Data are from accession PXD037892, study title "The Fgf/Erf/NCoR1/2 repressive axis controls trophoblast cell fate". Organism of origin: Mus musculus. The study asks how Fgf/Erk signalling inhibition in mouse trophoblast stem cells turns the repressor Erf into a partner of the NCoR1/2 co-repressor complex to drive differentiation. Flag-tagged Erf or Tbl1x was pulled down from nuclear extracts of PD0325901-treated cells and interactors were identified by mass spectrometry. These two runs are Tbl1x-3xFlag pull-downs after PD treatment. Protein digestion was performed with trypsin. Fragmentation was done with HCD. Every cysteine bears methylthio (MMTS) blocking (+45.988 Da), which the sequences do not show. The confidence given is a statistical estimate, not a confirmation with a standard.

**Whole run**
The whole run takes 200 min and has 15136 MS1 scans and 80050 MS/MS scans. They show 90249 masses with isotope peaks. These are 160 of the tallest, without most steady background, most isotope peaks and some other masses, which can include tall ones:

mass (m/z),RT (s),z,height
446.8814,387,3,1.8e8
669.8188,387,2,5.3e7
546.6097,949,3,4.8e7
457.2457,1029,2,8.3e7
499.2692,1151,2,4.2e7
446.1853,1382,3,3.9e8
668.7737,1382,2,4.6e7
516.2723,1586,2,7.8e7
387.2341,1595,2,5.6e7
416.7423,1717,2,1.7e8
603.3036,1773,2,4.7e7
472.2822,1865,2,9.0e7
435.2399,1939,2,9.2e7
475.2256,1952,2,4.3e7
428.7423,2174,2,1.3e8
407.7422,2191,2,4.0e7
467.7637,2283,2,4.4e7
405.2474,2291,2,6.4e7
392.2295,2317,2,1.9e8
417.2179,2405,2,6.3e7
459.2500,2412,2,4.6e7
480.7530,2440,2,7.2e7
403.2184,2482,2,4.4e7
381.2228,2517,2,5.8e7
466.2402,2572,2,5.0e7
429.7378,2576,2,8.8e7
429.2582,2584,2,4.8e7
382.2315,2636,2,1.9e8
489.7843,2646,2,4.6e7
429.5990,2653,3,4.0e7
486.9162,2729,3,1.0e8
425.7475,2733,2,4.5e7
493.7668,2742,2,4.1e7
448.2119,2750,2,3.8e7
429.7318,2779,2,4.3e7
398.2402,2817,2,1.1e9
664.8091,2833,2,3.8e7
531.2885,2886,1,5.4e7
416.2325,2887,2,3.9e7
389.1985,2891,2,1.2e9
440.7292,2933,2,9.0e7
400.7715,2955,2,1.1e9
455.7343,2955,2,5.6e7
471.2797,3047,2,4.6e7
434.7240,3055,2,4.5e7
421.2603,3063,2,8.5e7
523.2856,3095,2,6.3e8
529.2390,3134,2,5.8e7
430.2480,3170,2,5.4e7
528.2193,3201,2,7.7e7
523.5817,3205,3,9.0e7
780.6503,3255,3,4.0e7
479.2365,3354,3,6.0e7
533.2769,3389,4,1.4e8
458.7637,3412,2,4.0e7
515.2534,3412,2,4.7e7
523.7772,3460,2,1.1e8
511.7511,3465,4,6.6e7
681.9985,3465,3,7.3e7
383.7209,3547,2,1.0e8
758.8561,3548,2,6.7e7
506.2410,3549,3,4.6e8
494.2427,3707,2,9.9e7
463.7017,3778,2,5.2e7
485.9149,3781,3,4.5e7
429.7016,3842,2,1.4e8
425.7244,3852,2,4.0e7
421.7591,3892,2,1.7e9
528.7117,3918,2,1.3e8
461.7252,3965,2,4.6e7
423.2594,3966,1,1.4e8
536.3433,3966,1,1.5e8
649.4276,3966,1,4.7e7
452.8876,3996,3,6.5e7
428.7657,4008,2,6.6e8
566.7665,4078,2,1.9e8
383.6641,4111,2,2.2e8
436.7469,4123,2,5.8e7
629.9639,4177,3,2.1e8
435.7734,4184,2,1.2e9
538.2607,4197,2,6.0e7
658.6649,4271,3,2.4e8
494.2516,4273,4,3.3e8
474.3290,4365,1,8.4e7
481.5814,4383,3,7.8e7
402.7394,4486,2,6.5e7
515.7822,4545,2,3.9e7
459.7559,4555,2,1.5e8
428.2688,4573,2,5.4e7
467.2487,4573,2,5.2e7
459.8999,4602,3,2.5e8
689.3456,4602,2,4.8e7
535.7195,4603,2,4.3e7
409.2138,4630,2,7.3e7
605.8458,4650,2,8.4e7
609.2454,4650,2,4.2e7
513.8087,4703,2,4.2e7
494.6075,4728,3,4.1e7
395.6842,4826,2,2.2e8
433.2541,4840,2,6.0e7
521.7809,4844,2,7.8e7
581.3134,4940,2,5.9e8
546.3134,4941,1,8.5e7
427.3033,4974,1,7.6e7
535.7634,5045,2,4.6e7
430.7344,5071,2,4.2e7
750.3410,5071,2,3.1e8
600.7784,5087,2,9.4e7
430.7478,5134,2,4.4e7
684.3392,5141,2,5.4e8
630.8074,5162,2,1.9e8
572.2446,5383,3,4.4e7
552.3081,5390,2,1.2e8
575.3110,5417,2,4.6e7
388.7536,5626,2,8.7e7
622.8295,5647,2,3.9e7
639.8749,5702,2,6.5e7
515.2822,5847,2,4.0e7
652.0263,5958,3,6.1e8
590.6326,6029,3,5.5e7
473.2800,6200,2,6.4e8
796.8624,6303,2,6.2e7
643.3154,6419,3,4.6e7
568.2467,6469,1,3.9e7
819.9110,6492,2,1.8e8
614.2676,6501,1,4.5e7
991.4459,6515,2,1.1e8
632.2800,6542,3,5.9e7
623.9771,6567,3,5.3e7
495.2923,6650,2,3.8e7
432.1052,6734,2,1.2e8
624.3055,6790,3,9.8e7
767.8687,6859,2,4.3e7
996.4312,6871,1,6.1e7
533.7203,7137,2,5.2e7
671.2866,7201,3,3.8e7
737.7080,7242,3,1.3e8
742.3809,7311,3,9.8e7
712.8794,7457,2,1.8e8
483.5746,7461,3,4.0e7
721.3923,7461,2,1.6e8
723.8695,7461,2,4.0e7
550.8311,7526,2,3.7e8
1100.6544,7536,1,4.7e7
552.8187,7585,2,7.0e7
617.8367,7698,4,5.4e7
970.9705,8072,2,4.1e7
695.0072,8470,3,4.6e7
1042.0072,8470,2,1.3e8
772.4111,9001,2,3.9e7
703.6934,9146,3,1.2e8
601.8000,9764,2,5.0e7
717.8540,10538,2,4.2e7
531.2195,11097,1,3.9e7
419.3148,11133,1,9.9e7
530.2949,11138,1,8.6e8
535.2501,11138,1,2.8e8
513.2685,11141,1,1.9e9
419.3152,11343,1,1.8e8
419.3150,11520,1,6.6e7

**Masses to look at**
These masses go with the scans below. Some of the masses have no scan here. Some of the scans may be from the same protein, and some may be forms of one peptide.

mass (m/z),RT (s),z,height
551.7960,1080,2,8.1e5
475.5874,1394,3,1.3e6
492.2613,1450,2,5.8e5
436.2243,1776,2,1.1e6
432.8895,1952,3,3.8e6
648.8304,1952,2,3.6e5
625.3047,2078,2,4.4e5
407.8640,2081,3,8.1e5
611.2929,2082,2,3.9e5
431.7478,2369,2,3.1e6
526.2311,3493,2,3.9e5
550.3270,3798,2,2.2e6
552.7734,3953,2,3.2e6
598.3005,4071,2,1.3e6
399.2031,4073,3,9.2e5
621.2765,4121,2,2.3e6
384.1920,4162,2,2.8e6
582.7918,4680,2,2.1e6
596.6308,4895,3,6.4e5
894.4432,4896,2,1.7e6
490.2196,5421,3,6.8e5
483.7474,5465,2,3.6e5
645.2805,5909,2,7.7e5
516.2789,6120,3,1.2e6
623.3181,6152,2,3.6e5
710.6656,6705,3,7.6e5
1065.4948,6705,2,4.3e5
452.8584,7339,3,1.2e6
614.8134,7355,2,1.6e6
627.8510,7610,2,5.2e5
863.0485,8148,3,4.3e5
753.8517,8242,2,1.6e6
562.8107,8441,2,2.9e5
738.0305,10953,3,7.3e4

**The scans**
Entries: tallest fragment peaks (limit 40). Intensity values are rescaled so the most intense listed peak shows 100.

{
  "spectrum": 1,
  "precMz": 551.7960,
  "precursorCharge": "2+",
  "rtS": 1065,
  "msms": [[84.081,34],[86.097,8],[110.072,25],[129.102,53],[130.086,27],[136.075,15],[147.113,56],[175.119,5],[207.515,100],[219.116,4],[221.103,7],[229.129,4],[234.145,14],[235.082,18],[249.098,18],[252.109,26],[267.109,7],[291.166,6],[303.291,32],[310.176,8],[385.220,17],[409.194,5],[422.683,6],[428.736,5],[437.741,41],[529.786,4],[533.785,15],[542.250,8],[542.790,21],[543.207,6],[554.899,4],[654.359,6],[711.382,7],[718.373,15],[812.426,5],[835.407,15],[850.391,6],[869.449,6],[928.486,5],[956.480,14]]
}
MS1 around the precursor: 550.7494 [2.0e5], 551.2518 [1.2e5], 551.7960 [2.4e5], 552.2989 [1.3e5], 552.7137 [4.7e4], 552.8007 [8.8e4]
Putative peptide: IDRPATGTGSK, probability 99%
Assigned peaks:
84.081,immonium K-NH3
86.097,immonium L/I
129.102,y1-H2O
130.086,y1-NH3
147.113,y1
234.145,y2
291.166,y3
385.220,b3
428.736,y9-H2O^2
437.741,y9^2
542.790,prec-H2O^2
654.359,b6
711.382,b7
718.373,y8
812.426,b8
869.449,b9
928.486,a10
956.480,b10

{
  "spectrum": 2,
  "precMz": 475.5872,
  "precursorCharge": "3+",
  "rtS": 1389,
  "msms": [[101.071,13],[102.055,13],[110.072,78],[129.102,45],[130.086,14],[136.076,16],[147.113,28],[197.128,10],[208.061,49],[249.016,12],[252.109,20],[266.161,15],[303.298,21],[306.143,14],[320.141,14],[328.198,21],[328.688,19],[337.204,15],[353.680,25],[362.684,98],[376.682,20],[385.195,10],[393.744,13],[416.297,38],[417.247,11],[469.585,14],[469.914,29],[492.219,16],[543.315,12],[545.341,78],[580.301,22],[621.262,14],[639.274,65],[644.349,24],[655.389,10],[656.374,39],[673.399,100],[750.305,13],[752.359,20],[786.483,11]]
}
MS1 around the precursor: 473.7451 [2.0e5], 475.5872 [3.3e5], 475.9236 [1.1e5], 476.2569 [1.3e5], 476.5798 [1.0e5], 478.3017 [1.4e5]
Putative peptide: HKDEEIQELRK, probability 99%
Assigned peaks:
101.071,immonium Q
102.055,immonium E
110.072,immonium H
129.102,y1-H2O
130.086,y1-NH3
147.113,y1
266.161,b2
320.141,b5^2
328.198,y5-H2O^2
328.688,y5-NH3^2
337.204,y5^2
376.682,b6^2
393.744,y6^2
416.297,y3
469.585,prec-H2O^3
469.914,prec-NH3^3
492.219,b4-H2O
545.341,y4
580.301,y9^2
621.262,b5-H2O
639.274,b5
644.349,y10^2
655.389,y5-H2O
656.374,y5-NH3
673.399,y5
752.359,b6
786.483,y6

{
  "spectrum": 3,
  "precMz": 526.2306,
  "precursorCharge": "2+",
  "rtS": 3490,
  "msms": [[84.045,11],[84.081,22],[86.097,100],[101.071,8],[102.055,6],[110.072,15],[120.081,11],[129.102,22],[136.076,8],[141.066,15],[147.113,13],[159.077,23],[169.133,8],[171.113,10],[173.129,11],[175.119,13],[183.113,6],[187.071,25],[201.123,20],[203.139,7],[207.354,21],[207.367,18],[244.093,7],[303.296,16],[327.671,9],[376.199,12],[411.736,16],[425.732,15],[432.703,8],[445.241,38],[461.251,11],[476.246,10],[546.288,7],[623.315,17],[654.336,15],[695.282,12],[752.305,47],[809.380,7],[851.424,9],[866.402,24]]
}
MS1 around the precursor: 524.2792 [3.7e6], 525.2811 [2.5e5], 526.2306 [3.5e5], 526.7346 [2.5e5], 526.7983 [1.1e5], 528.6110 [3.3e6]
Putative peptide: ADIGCTPGSGK, probability 99%
Assigned peaks:
84.081,immonium K-NH3
86.097,immonium L/I
129.102,y1-H2O
147.113,y1
159.077,a2
187.071,b2
445.241,y5
546.288,y6
695.282,y7
752.305,y8

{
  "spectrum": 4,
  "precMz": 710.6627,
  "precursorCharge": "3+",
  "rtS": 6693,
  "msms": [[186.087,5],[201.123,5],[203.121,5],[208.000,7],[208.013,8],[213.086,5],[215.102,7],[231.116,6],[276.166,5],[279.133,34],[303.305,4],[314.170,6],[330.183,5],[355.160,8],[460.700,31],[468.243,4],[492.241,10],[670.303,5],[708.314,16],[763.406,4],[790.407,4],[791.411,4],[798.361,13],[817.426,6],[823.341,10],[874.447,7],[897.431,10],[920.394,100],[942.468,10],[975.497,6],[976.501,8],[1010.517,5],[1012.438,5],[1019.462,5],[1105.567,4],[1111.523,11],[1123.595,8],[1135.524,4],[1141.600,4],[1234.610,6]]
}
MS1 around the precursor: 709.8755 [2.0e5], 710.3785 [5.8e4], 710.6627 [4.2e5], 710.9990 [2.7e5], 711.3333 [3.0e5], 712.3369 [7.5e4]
Putative peptide: VDVPAADLSDQVPDTDSETR, probability 90%
Assigned peaks:
201.123,int(LS)
213.086,int(PD)
215.102,b2
276.166,y2
314.170,b3
355.160,int(PAAD)
460.700,y8^2
468.243,int(PAADL)
492.241,y4
708.314,y6
823.341,y7
920.394,y8
1019.462,y9
1111.523,b11

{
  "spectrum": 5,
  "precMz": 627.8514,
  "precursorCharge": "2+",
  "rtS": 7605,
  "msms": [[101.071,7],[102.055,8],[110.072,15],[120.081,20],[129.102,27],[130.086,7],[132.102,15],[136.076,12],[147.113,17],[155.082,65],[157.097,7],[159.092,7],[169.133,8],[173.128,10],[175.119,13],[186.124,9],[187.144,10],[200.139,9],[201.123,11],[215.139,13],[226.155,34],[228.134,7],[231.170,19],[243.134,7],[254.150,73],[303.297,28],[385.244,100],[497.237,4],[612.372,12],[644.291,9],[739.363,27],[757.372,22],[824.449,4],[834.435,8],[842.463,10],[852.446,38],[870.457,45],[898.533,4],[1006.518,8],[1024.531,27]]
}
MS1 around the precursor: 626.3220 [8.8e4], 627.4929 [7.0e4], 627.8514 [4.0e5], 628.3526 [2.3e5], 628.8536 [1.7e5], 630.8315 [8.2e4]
Putative peptide: EEGKAEIIPGVL, probability 90%
Assigned peaks:
102.055,a1
129.102,int(GV-CO)
132.102,y1
155.082,int(PG)
157.097,int(GV)
186.124,int(GK)
200.139,int(KA)
215.139,int(EI-CO)
231.170,y2
243.134,int(EI)
254.150,int(PGV)
385.244,y4
497.237,b5-H2O
644.291,b6
739.363,b7-H2O
757.372,b7
842.463,a8
852.446,b8-H2O
870.457,b8
1006.518,b10-H2O
1024.531,b10

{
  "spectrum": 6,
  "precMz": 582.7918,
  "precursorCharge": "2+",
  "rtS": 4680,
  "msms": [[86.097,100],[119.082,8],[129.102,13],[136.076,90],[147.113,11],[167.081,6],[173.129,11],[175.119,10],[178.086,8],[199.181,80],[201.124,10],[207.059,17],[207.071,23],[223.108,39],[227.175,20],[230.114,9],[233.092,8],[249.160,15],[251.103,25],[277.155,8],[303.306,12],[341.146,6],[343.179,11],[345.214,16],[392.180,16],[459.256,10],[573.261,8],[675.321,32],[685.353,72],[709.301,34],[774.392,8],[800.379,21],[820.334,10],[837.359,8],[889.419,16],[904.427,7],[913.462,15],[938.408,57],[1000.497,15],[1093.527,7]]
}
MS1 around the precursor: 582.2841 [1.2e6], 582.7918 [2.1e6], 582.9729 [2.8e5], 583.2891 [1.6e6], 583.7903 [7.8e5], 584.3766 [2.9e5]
Putative peptide: LITQGENCIK, probability 90%
Assigned peaks:
86.097,immonium L/I
129.102,y1-H2O
147.113,y1
199.181,a2
227.175,b2
709.301,y6
820.334,y7-NH3
837.359,y7
938.408,y8
Likely co-fragmented peptide: YSLDPENPTK, 2+, precursor 582.28. Ions: b2 251.103, y3 345.214, y4 459.256, y6 685.353, y7 800.379, y8 913.462, y9 1000.497

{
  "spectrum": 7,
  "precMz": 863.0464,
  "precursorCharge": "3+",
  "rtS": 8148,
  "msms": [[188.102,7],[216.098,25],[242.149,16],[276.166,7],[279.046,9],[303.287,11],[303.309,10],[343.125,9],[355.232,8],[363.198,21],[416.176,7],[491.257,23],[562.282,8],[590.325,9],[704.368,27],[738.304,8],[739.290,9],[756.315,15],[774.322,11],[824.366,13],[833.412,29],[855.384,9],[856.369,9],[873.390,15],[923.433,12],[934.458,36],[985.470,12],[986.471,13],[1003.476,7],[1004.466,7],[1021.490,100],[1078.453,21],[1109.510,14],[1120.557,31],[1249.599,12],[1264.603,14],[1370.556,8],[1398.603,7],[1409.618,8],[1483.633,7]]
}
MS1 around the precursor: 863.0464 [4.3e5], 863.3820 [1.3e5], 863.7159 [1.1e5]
Putative peptide: NTAEDGSVVLDSCEVSTENVQSTR picked at isotope +1, probability 99%
Assigned peaks:
188.102,a2
216.098,b2
276.166,y2
279.046,int(CE)
363.198,y3
416.176,b4
491.257,y4
590.325,y5
704.368,y6
756.315,b8-H2O
774.322,b8
833.412,y7
855.384,b9-H2O
856.369,b9-NH3
873.390,b9
934.458,y8
986.471,b10
1003.476,y9-H2O
1004.466,y9-NH3
1021.490,y9
1120.557,y10
1249.599,y11
1398.603,y12

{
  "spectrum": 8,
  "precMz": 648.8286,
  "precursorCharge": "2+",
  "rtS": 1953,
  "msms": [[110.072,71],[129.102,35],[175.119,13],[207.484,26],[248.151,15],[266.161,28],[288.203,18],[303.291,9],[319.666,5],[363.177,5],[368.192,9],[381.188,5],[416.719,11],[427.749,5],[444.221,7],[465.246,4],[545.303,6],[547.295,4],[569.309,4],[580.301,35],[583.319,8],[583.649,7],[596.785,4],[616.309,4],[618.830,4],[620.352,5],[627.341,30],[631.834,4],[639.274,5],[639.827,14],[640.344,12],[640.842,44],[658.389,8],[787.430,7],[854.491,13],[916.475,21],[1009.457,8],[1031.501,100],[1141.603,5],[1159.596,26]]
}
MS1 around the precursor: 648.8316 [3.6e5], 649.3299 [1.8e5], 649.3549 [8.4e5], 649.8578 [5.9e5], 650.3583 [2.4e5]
Compared with scan 2, the neutral mass is about 128.10 Da lighter. Recurring here: that scan's b2 and b5. Shifted by that mass, divided by the ion's charge: scan 2's y3 to 288.203 (y2 here), y5 to 545.303 (y4 here), y6 to 658.389 (y5 here), y10^2 to 580.301 (y9^2 here).
Putative peptide: HKDEEIQELR, probability 99%
Assigned peaks:
110.072,immonium H
175.119,y1
248.151,b2-H2O
266.161,b2
288.203,y2
363.177,b3-H2O
381.188,b3
545.303,y4
580.301,y9^2
639.274,b5
639.827,prec-H2O^2
658.389,y5
787.430,y6
916.475,y7
1009.457,b8
1031.501,y8
1159.596,y9

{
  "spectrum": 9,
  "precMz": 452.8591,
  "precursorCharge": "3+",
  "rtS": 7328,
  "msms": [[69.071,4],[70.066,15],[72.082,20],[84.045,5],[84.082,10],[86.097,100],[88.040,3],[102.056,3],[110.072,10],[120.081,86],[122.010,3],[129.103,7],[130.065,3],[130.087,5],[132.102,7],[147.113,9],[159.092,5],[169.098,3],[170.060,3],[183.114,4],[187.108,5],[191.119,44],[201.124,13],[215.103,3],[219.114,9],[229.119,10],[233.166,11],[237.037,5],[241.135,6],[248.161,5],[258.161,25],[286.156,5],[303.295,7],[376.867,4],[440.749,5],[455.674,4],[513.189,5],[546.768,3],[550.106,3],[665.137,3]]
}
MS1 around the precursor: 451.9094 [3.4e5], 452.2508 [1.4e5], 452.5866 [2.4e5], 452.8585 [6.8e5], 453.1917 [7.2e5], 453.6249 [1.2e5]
Putative peptide: AFIDCCNHITK, probability 98%
Assigned peaks:
84.082,immonium K-NH3
86.097,immonium L/I
88.040,immonium D
110.072,immonium H
120.081,immonium F
129.103,y1-H2O
130.087,y1-NH3
147.113,y1
191.119,a2
201.124,int(ID-CO)
219.114,b2
229.119,int(ID)
248.161,y2
455.674,y7^2
513.189,y8^2
550.106,int(CCNH)

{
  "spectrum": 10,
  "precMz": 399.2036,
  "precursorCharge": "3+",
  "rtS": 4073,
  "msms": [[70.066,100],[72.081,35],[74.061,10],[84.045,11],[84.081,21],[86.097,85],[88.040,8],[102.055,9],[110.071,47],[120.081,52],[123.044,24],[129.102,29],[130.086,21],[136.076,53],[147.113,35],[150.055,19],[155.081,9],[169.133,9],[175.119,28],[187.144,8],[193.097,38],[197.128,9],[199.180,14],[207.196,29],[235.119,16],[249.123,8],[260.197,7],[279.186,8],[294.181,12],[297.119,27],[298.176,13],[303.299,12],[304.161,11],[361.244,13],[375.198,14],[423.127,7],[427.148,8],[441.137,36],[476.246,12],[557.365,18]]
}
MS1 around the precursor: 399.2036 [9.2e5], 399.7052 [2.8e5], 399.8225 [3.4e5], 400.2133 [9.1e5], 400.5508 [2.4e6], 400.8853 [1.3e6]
Putative peptide: HPGCPTPVTIK, probability 99%
Assigned peaks:
70.066,immonium P
72.081,immonium V
74.061,y1^2
84.081,immonium K-NH3
86.097,immonium L/I
110.071,immonium H
129.102,y1-H2O
130.086,y1-NH3
147.113,y1
155.081,int(PG)
169.133,int(PV-CO)
197.128,int(PV)
235.119,b2
260.197,y2
279.186,y5^2
298.176,int(TPV)
361.244,y3
423.127,b4-H2O
441.137,b4
557.365,y5

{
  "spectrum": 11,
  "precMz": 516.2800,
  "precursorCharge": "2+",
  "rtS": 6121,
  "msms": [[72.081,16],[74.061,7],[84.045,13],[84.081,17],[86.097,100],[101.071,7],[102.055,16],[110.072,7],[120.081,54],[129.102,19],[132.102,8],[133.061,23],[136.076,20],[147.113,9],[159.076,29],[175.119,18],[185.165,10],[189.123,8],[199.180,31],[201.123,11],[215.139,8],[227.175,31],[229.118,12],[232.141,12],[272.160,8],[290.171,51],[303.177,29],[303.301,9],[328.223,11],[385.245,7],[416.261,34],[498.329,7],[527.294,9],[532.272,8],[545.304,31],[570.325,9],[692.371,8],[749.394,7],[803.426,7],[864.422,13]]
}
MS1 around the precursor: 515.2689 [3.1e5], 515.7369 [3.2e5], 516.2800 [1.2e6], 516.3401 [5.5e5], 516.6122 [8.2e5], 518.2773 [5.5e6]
Putative peptide: no reliable match

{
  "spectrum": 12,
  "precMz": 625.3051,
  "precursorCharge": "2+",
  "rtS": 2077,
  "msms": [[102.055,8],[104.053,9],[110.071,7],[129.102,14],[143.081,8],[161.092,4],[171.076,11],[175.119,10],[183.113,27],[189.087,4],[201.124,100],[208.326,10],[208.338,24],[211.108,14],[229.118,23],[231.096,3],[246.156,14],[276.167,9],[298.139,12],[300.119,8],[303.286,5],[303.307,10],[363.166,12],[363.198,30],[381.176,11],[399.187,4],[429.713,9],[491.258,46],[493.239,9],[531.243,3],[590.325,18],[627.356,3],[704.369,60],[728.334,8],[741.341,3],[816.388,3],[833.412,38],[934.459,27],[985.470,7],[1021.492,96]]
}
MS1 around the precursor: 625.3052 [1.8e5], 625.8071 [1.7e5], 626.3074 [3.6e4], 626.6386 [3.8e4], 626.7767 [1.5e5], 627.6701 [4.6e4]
Putative peptide: EVSTENVQSTR, probability 99%
Assigned peaks:
102.055,a1
161.092,int(ST-CO)
171.076,int(ST-H2O)
175.119,y1
189.087,int(ST)
201.124,a2
211.108,b2-H2O
229.118,b2
231.096,int(TE)
276.167,y2
298.139,b3-H2O
363.198,y3
399.187,b4-H2O
491.258,y4
590.325,y5
704.369,y6
741.341,b7-H2O
816.388,y7-NH3
833.412,y7
934.459,y8
1021.492,y9

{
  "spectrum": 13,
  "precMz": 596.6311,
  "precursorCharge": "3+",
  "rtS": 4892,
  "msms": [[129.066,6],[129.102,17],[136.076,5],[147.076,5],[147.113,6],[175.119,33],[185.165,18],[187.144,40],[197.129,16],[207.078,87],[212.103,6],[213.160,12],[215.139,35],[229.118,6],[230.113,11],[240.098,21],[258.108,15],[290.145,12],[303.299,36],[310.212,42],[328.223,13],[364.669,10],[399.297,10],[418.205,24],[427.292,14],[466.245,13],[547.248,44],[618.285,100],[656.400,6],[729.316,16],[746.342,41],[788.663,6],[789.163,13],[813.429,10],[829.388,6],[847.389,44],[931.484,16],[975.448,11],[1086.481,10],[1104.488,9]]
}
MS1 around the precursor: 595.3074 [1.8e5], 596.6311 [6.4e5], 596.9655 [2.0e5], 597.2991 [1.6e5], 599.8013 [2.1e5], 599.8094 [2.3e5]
Putative peptide: LTLVEQEQTQAEQDR, probability 99%
Assigned peaks:
175.119,y1
185.165,int(LV-CO)
187.144,a2
197.129,b2-H2O
212.103,int(QT-H2O)
213.160,int(LV)
215.139,b2
229.118,int(VE)
230.113,int(QT)
240.098,int(EQ-H2O)
258.108,int(EQ)
290.145,y2
310.212,b3-H2O
328.223,b3
364.669,y6-H2O^2
399.297,a4
418.205,y3
427.292,b4
547.248,y4
618.285,y5
729.316,y6-NH3
746.342,y6
813.429,b7
829.388,y7-H2O
847.389,y7
975.448,y8
1086.481,y9-H2O
1104.488,y9

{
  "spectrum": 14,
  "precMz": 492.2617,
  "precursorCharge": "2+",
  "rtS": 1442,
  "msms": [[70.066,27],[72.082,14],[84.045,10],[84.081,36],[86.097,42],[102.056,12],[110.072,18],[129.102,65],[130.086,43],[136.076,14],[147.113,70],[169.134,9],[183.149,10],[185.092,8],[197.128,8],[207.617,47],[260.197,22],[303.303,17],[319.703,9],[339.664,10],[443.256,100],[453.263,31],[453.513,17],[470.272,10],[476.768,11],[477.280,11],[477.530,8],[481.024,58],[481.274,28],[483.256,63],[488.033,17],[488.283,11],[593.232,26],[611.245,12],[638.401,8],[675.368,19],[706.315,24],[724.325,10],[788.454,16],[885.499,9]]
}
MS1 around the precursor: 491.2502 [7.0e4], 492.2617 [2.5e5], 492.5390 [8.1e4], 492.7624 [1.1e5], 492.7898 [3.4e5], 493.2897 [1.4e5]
Putative peptide: ETDHQILK, probability 99%
Assigned peaks:
84.045,immonium E-H2O
84.081,immonium K-NH3
86.097,immonium L/I
102.056,a1
110.072,immonium H
129.102,y1-H2O
130.086,y1-NH3
147.113,y1
260.197,y2
319.703,y5^2
483.256,prec-H2O^2
593.232,b5-H2O
611.245,b5
638.401,y5
706.315,b6-H2O
724.325,b6

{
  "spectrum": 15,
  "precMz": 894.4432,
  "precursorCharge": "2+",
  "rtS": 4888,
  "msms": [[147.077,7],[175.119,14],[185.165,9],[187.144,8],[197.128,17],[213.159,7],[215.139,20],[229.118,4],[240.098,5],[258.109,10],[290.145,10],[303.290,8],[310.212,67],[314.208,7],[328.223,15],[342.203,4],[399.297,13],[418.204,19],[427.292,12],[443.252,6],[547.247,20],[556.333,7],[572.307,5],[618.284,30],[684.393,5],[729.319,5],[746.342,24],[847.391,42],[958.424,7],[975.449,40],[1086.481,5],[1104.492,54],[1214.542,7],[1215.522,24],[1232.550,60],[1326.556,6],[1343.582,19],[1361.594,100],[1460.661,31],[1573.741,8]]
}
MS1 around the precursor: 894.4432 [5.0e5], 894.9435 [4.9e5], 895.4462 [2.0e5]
Same neutral mass as scan 13, at another charge and at about the same time. Recurring here: that scan's y2, y3, y4, y5, y6, y7, y8 and y9.
Putative peptide: LTLVEQEQTQAEQDR, probability 99%
Assigned peaks:
175.119,y1
185.165,int(LV-CO)
187.144,a2
197.128,b2-H2O
213.159,int(LV)
215.139,b2
229.118,int(VE)
240.098,int(EQ-H2O)
258.109,int(EQ)
290.145,y2
310.212,b3-H2O
314.208,int(TLV)
328.223,b3
342.203,int(LVE)
399.297,a4
418.204,y3
427.292,b4
443.252,int(TLVE)
547.247,y4
556.333,b5
618.284,y5
684.393,b6
729.319,y6-NH3
746.342,y6
847.391,y7
958.424,y8-NH3
975.449,y8
1086.481,y9-H2O
1104.492,y9
1214.542,y10-H2O
1215.522,y10-NH3
1232.550,y10
1343.582,y11-H2O
1361.594,y11
1460.661,y12
1573.741,y13

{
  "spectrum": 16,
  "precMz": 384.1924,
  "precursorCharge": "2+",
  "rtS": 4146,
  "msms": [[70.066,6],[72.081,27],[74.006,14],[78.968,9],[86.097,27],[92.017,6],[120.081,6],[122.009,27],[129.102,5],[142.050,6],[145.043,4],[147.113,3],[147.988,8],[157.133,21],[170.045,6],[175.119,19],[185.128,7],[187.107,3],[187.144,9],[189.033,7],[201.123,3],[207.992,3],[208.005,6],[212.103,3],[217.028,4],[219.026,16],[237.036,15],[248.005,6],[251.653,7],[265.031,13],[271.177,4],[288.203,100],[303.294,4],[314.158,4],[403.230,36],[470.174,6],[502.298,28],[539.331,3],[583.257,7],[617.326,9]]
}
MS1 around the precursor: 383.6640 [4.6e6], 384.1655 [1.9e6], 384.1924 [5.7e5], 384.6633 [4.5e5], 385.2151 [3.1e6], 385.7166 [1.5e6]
Putative peptide: ALLSSCK, probability 90%
Assigned peaks:
86.097,immonium L/I
129.102,y1-H2O
147.113,y1
157.133,a2
185.128,b2
470.174,y4
583.257,y5

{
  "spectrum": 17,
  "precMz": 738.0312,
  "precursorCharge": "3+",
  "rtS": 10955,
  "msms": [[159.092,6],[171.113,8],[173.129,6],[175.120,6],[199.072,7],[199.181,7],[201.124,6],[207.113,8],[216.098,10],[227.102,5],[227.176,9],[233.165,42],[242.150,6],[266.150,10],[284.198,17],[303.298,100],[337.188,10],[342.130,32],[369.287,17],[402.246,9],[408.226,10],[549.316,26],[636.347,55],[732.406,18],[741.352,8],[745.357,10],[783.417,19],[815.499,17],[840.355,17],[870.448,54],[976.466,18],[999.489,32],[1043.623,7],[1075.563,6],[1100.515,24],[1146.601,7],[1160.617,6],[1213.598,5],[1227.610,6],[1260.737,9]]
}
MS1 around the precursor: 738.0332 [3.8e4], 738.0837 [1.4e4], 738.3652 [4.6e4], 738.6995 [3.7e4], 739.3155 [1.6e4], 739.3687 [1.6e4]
Putative peptide: FIDEVHMLDIESFSFLNR, probability 99%
Assigned peaks:
175.120,y1
233.165,a2
402.246,y3
549.316,y4
636.347,y5
741.352,b6
783.417,y6
870.448,y7
976.466,y16^2
999.489,y8
1100.515,b9
1213.598,b10
1227.610,y10

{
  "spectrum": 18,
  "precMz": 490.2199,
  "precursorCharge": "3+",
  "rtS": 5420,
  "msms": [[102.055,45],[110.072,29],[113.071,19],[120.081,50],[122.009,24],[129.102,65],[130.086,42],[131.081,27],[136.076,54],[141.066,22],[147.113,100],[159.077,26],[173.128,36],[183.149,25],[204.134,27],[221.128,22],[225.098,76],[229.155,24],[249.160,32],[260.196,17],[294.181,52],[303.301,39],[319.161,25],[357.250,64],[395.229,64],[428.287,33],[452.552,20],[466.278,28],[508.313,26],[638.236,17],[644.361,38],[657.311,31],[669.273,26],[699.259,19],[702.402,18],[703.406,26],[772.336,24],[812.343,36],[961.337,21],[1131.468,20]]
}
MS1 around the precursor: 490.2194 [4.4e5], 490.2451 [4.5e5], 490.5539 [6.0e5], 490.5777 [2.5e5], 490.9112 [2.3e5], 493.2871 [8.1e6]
Putative peptide: ISHTEEDCLTFK, probability 99%
Assigned peaks:
102.055,immonium E
110.072,immonium H
120.081,immonium F
129.102,y1-H2O
130.086,y1-NH3
147.113,y1
173.128,a2
225.098,int(SH)
294.181,y2
395.229,y3
508.313,y4
657.311,y5
669.273,y11-H2O^2
772.336,y6
812.343,b7
961.337,b8
1131.468,y9

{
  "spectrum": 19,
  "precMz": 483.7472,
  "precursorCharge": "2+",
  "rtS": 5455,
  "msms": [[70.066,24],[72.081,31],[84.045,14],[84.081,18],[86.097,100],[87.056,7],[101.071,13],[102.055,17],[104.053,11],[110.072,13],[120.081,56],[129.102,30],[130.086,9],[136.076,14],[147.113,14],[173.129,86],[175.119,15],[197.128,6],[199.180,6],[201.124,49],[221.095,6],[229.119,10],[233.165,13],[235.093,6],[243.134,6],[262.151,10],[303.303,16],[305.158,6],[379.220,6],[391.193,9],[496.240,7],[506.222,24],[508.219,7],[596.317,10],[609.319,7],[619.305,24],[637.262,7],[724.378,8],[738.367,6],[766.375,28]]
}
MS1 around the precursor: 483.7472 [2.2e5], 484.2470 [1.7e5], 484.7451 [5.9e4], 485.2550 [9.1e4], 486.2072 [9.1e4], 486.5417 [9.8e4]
Putative peptide: SLFLDESR, probability 99%
Assigned peaks:
84.045,immonium E-H2O
86.097,immonium L/I
102.055,immonium E
120.081,immonium F
173.129,a2
175.119,y1
201.124,b2
229.119,int(LD)
262.151,y2
391.193,y3
506.222,y4
619.305,y5
766.375,y6

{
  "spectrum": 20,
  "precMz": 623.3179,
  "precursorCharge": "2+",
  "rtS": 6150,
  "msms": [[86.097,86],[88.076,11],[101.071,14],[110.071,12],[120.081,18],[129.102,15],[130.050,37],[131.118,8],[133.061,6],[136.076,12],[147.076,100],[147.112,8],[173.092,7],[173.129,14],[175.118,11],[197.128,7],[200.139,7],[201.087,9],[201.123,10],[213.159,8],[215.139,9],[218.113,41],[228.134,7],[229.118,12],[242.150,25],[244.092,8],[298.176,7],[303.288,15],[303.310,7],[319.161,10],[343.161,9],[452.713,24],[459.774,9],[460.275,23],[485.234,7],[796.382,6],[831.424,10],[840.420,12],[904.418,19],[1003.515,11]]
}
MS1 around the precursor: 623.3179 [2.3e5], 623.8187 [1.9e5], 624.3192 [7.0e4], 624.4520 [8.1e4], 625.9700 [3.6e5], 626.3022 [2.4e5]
Putative peptide: LQNEVETLTAQ, probability 99%
Assigned peaks:
86.097,immonium L/I
101.071,immonium Q
130.050,y1-NH3
147.076,y1
173.092,int(TA)
197.128,int(TL-H2O)
201.087,y2-NH3
201.123,int(EV-CO)
215.139,int(TL)
218.113,y2
229.118,int(EV)
242.150,b2
244.092,int(NE)
319.161,y3
343.161,int(NEV)
485.234,b4
796.382,b7-H2O

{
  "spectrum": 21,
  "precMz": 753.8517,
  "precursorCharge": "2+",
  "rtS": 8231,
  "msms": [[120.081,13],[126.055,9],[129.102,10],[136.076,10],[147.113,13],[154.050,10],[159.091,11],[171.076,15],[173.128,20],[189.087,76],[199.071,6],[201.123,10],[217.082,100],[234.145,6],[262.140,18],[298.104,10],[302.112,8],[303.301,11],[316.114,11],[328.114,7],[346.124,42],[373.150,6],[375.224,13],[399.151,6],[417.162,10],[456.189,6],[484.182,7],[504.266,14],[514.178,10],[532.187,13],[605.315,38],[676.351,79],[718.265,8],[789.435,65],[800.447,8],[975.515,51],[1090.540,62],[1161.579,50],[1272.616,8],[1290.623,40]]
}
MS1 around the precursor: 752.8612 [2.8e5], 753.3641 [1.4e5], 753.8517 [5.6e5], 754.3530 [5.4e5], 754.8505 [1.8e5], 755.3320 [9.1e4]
Putative peptide: SEEADWLATELDK, probability 99%
Assigned peaks:
129.102,y1-H2O
147.113,y1
159.091,immonium W
189.087,a2
199.071,b2-H2O
217.082,b2
262.140,y2
298.104,int(EAD-H2O)
302.112,int(DW)
316.114,int(EAD)
328.114,b3-H2O
346.124,b3
373.150,int(ADW)
375.224,y3
399.151,b4-H2O
417.162,b4
504.266,y4
514.178,b5-H2O
532.187,b5
605.315,y5
676.351,y6
718.265,b6
789.435,y7
975.515,y8
1090.540,y9
1161.579,y10
1272.616,y11-H2O
1290.623,y11

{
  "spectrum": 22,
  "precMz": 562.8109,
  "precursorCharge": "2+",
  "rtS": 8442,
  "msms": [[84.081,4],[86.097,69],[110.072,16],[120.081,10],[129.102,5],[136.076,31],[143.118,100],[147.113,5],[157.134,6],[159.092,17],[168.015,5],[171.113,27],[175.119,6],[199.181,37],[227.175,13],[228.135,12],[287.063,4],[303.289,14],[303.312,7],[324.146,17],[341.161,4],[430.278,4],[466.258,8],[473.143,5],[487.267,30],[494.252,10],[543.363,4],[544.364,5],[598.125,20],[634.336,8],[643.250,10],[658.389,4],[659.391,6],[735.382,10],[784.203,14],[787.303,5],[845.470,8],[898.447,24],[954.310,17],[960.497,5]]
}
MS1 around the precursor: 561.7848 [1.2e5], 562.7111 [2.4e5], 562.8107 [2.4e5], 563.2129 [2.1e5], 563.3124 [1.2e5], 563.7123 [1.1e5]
Putative peptide: LLYTFPGWK, probability 99%
Assigned peaks:
84.081,immonium K-NH3
86.097,immonium L/I
120.081,immonium F
129.102,y1-H2O
136.076,immonium Y
147.113,y1
159.092,immonium W
199.181,a2
227.175,b2
341.161,int(PGW)
487.267,y4
634.336,y5
735.382,y6
898.447,y7
960.497,b8-H2O

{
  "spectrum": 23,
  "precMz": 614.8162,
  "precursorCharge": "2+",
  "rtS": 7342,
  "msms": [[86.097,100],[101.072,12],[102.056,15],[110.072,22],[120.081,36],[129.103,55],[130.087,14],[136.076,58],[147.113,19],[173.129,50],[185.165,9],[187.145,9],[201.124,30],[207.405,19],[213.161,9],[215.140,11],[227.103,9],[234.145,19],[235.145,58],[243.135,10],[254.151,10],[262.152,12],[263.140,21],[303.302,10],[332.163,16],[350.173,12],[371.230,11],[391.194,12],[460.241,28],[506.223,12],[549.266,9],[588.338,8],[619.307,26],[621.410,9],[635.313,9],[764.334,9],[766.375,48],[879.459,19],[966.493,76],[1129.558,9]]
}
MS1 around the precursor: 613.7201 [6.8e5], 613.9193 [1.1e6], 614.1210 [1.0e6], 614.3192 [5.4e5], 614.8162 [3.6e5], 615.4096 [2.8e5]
Against scan 19, this peptide measures about 262.14 Da heavier. Shared peaks include scan 19's y2, y3, y4, y5 and y6.
Putative peptide: VYSLFLDESR, probability 99%
Assigned peaks:
86.097,immonium L/I
102.056,immonium E
120.081,immonium F
136.076,immonium Y
173.129,int(SL-CO)
201.124,int(SL)
235.145,a2
262.152,y2
263.140,b2
332.163,b3-H2O
350.173,b3
391.194,y3
506.223,y4
619.307,y5
766.375,y6
879.459,y7
966.493,y8
1129.558,y9

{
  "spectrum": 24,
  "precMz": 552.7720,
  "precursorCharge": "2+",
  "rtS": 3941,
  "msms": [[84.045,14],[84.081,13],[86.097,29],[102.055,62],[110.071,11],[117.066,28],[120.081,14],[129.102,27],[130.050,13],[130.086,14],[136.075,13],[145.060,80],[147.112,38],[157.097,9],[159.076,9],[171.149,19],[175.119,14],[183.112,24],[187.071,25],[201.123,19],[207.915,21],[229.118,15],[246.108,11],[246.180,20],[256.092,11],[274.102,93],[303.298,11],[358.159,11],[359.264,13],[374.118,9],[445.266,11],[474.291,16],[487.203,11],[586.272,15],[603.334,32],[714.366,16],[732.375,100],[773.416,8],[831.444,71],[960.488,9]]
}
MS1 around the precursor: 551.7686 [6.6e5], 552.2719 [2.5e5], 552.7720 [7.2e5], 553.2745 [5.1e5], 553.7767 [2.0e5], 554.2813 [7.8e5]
Putative peptide: SGEVEEDLVK, probability 99%
Assigned peaks:
84.045,immonium E-H2O
84.081,immonium K-NH3
86.097,immonium L/I
102.055,immonium E
117.066,a2
129.102,y1-H2O
130.086,y1-NH3
145.060,b2
147.112,y1
159.076,int(GE-CO)
187.071,int(GE)
201.123,int(EV-CO)
229.118,int(EV)
246.108,a3
246.180,y2
256.092,b3-H2O
274.102,b3
358.159,int(EVE)
359.264,y3
374.118,int(EED)
474.291,y4
487.203,int(EVEE)
603.334,y5
714.366,y6-H2O
732.375,y6
831.444,y7
960.488,y8

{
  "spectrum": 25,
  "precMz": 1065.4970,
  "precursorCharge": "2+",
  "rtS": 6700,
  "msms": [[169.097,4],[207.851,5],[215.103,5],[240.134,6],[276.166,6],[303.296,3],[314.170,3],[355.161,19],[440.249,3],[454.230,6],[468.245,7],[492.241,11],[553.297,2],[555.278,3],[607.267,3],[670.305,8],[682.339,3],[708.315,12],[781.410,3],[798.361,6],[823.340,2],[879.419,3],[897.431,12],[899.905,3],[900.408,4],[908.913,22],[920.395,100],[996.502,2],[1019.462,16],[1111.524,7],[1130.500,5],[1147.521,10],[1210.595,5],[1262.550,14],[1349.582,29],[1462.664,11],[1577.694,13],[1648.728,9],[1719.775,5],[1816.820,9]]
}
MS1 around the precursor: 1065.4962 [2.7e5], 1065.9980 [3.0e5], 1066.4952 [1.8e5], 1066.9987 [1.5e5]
Same neutral mass as scan 4, in a different charge state and at about the same time. Shared peaks include that scan's b3, b11, y2, y4, y6, y7, y8 and y9.
Putative peptide: VDVPAADLSDQVPDTDSETR, probability 99%
Assigned peaks:
169.097,int(PA)
215.103,b2
240.134,int(PAA)
276.166,y2
314.170,b3
355.161,int(PAAD)
468.245,int(PAADL)
492.241,y4
553.297,b6
555.278,int(PAADLS)
607.267,y5
708.315,y6
781.410,b8
823.340,y7
899.905,y17-H2O^2
900.408,y17-NH3^2
908.913,y17^2
920.395,y8
1019.462,y9
1111.524,b11
1130.500,y10-NH3
1147.521,y10
1210.595,b12
1262.550,y11
1349.582,y12
1462.664,y13
1577.694,y14
1648.728,y15
1719.775,y16
1816.820,y17

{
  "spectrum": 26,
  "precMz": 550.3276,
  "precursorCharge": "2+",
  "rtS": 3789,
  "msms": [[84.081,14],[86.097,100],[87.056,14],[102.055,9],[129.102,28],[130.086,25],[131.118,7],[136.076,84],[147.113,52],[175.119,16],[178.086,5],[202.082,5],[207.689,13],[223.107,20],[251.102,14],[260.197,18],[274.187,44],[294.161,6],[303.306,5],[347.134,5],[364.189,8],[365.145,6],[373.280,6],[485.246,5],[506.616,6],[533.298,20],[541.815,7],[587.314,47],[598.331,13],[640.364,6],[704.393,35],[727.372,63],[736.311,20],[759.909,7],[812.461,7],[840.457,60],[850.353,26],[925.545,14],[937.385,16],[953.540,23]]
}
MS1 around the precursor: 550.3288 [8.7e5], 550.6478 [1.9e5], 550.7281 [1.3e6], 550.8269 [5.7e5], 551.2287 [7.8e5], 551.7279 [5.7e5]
Putative peptide: RQEALELIK, probability 99%
Assigned peaks:
84.081,immonium K-NH3
86.097,immonium L/I
102.055,immonium E
129.102,y1-H2O
130.086,y1-NH3
147.113,y1
260.197,y2
364.189,b6^2
373.280,y3
485.246,b4
541.815,prec-NH3^2
598.331,b5
727.372,b6
812.461,a7
840.457,b7
925.545,a8
953.540,b8
Likely co-fragmented peptide: YSNCPTDVR, 2+, precursor 550.73. Ions: y1 175.119, b2 251.102, y2 274.187, b3 365.145, y5 587.314, y6 736.311, y7 850.353, y8 937.385

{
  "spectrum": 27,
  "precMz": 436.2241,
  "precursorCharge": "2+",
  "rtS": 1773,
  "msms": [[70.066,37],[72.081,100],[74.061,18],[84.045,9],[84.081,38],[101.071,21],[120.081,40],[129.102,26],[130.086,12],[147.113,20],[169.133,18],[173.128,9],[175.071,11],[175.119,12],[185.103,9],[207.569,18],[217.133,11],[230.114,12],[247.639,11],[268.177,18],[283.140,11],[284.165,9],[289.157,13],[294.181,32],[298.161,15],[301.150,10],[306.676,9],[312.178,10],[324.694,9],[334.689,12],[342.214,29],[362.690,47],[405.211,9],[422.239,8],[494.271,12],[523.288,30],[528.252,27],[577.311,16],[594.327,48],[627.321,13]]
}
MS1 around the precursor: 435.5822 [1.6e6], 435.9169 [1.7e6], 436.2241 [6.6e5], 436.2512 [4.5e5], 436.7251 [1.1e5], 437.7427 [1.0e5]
Putative peptide: FPVSEHR, probability 98%
Assigned peaks:
70.066,immonium P
72.081,immonium V
84.045,immonium E-H2O
120.081,immonium F
175.119,y1
217.133,a2
312.178,y2
362.690,y6^2
528.252,y4
627.321,y5

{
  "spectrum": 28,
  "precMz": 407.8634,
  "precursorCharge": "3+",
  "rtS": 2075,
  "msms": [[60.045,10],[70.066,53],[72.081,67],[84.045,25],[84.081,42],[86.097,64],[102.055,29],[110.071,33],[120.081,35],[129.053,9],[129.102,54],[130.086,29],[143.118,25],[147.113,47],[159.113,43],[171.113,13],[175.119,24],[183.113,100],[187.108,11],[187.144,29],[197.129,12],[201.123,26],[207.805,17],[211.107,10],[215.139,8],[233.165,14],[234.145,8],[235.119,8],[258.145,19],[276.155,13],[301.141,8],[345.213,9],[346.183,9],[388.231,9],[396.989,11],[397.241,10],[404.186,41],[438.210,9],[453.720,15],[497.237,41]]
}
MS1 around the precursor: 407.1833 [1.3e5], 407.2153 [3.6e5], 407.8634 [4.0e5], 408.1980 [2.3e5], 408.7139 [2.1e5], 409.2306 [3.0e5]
Putative peptide: EVSVMRDEEK, probability 99%
Assigned peaks:
60.045,immonium S
72.081,immonium V
84.045,immonium E-H2O
84.081,immonium K-NH3
102.055,a1
129.102,y1-H2O
130.086,y1-NH3
147.113,y1
201.123,a2
211.107,b2-H2O
258.145,y2-H2O
276.155,y2
404.186,y6^2
453.720,y7^2
497.237,y8^2

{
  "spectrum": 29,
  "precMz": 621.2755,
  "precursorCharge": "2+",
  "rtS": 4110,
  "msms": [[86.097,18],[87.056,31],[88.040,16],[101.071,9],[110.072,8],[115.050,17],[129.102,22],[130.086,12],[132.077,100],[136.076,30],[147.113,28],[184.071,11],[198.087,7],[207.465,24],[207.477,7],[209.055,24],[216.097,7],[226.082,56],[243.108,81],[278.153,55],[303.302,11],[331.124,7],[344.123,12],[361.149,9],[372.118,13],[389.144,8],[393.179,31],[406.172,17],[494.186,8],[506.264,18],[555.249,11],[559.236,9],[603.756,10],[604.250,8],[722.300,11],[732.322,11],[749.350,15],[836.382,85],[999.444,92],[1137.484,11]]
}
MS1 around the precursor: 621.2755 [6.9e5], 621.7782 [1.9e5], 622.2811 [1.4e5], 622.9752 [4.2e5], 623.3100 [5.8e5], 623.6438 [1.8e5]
Putative peptide: NQYSQDLDMK, probability 99%
Assigned peaks:
86.097,immonium L/I
87.056,a1
88.040,immonium D
101.071,immonium Q
129.102,y1-H2O
130.086,y1-NH3
136.076,immonium Y
147.113,y1
198.087,int(SQ-H2O)
216.097,int(SQ)
226.082,b2-NH3
243.108,b2
278.153,y2
331.124,int(SQD)
389.144,b3-NH3
393.179,y3
406.172,b3
494.186,int(YSQD)
506.264,y4
555.249,y9-H2O^2
732.322,y6-NH3
749.350,y6
836.382,y7
999.444,y8

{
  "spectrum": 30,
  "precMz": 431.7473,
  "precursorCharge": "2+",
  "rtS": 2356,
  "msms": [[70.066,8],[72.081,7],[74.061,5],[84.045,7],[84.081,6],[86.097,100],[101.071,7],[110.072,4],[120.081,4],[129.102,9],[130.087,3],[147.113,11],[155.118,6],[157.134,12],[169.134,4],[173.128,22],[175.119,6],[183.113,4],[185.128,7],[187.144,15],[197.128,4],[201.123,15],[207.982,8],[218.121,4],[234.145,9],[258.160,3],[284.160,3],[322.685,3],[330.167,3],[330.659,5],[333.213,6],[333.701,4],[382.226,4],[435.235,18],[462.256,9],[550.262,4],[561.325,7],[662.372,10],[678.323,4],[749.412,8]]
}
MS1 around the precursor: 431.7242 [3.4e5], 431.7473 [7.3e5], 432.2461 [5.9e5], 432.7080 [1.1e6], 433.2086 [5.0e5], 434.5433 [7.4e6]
Putative peptide: LSTVEVSK, probability 99%
Assigned peaks:
72.081,immonium V
74.061,immonium T
84.045,immonium E-H2O
84.081,immonium K-NH3
86.097,immonium L/I
129.102,y1-H2O
130.087,y1-NH3
147.113,y1
173.128,a2
183.113,b2-H2O
201.123,b2
234.145,y2
284.160,b3-H2O
322.685,y6-H2O^2
330.167,int(TVE)
333.213,y3
462.256,y4
561.325,y5
662.372,y6
749.412,y7

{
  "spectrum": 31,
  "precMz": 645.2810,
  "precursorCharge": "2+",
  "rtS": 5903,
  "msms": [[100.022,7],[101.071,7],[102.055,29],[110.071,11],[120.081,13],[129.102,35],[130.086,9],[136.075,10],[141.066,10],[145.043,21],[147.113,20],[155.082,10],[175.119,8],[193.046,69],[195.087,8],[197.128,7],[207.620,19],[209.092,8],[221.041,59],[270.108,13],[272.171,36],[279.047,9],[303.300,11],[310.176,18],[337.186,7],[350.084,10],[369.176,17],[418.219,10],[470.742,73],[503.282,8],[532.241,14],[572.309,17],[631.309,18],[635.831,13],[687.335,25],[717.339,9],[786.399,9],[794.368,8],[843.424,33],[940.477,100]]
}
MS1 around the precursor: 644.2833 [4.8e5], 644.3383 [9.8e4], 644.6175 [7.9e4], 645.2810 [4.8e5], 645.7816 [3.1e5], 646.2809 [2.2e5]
Putative peptide: ACEPGVDYVYK, probability 99%
Assigned peaks:
102.055,immonium E
129.102,y1-H2O
130.086,y1-NH3
136.075,immonium Y
147.113,y1
155.082,int(PG)
193.046,a2
221.041,b2
279.047,int(CE)
310.176,y2
350.084,b3
369.176,int(PGVD)
470.742,y8^2
532.241,int(PGVDY)
572.309,y4
631.309,int(PGVDYV)
687.335,y5
786.399,y6
843.424,y7
940.477,y8

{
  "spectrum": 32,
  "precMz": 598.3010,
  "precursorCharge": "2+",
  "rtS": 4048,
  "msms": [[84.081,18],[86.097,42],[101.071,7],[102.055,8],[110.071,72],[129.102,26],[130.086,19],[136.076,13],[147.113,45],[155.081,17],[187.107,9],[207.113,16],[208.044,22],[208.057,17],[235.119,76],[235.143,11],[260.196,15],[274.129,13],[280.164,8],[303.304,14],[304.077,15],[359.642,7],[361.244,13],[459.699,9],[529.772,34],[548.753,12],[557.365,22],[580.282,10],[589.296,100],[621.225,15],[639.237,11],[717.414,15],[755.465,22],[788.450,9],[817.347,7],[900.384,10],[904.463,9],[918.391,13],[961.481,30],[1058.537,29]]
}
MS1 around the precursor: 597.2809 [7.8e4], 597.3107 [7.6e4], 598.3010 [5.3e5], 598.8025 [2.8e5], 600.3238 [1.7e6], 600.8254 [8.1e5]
Same neutral mass as scan 10, in a different charge state and at about the same time. Shared peaks include scan 10's b2, y1, y2, y3 and y5.
Putative peptide: HPGCPTPVTIK, probability 99%
Assigned peaks:
84.081,immonium K-NH3
86.097,immonium L/I
110.071,immonium H
129.102,y1-H2O
130.086,y1-NH3
147.113,y1
155.081,int(PG)
235.119,b2
260.196,y2
274.129,b3-H2O
304.077,int(PGC)
359.642,b7-H2O^2
361.244,y3
459.699,b9-H2O^2
529.772,y10^2
557.365,y5
589.296,prec-H2O^2
621.225,b6-H2O
639.237,b6
755.465,y7
817.347,b8-H2O
904.463,y8
918.391,b9-H2O
961.481,y9
1058.537,y10

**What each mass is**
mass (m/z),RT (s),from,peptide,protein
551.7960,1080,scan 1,IDRPATGTGSK,Ruvbl2
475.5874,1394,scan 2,HKDEEIQELRK,Kif20b
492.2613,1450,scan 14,ETDHQILK,Kif20b
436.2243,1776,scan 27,FPVSEHR,Kif20b
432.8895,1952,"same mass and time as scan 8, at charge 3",HKDEEIQELR,Kif20b
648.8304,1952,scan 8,HKDEEIQELR,Kif20b
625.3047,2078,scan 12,EVSTENVQSTR,Kif20b
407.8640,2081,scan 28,EVSVMRDEEK,Kif20b
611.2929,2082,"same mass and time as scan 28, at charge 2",EVSVMRDEEK,Kif20b
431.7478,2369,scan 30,LSTVEVSK,Kif20b
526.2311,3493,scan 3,ADIGCTPGSGK,C3
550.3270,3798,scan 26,RQEALELIK,C3
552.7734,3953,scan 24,SGEVEEDLVK,Kif20b
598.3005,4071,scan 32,HPGCPTPVTIK,Kif20b
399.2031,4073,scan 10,HPGCPTPVTIK,Kif20b
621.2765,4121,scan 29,NQYSQDLDMK,Kif20b
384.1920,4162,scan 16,ALLSSCK,Kif20b
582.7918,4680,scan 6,LITQGENCIK,C3
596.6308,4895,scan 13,LTLVEQEQTQAEQDR,Kif20b
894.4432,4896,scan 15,LTLVEQEQTQAEQDR,Kif20b
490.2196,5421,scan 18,ISHTEEDCLTFK,C3
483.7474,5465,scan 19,SLFLDESR,Ruvbl2
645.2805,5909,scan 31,ACEPGVDYVYK,C3
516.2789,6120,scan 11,unknown,-
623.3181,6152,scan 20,LQNEVETLTAQ,Kif20b
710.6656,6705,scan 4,VDVPAADLSDQVPDTDSETR,C3
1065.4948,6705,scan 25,VDVPAADLSDQVPDTDSETR,C3
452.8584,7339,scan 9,AFIDCCNHITK,C3
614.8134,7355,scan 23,VYSLFLDESR,Ruvbl2
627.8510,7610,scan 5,EEGKAEIIPGVL,Ruvbl2
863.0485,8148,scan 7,NTAEDGSVVLDSCEVSTENVQSTR picked at isotope +1,Kif20b
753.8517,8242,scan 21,SEEADWLATELDK,Kif20b
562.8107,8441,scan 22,LLYTFPGWK,Wdr36
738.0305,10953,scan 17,FIDEVHMLDIESFSFLNR,Ruvbl2

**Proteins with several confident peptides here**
- Scans 1, 5, 17, 19 and 23: 5 peptides of RuvB-like 2 (Ruvbl2, Q9WTM5). These scans cover residues 147-157, 285-314 and 429-438 of its 463 residues.
- Scans 2, 7, 8, 10, 12, 13, 14, 15, 16, 20, 21, 24, 27, 28, 29, 30 and 32: 15 peptides of Kinesin-like protein KIF20B (Kif20b, Q80WE4). These scans cover residues 1258-1267, 1281-1290, 1332-1346, 1352-1364, 1451-1461, 1489-1506, 1548-1571, 1593-1603, 1612-1621, 1636-1642, 1714-1721 and 1758-1765 of its 1774 residues.
- Scans 3, 4, 6, 9, 18, 25, 26 and 31: 7 peptides of Complement C3 (C3, P01027). These scans cover residues 622-632, 713-733, 960-979, 1042-1050, 1451-1462 and 1536-1546 of its 1663 residues.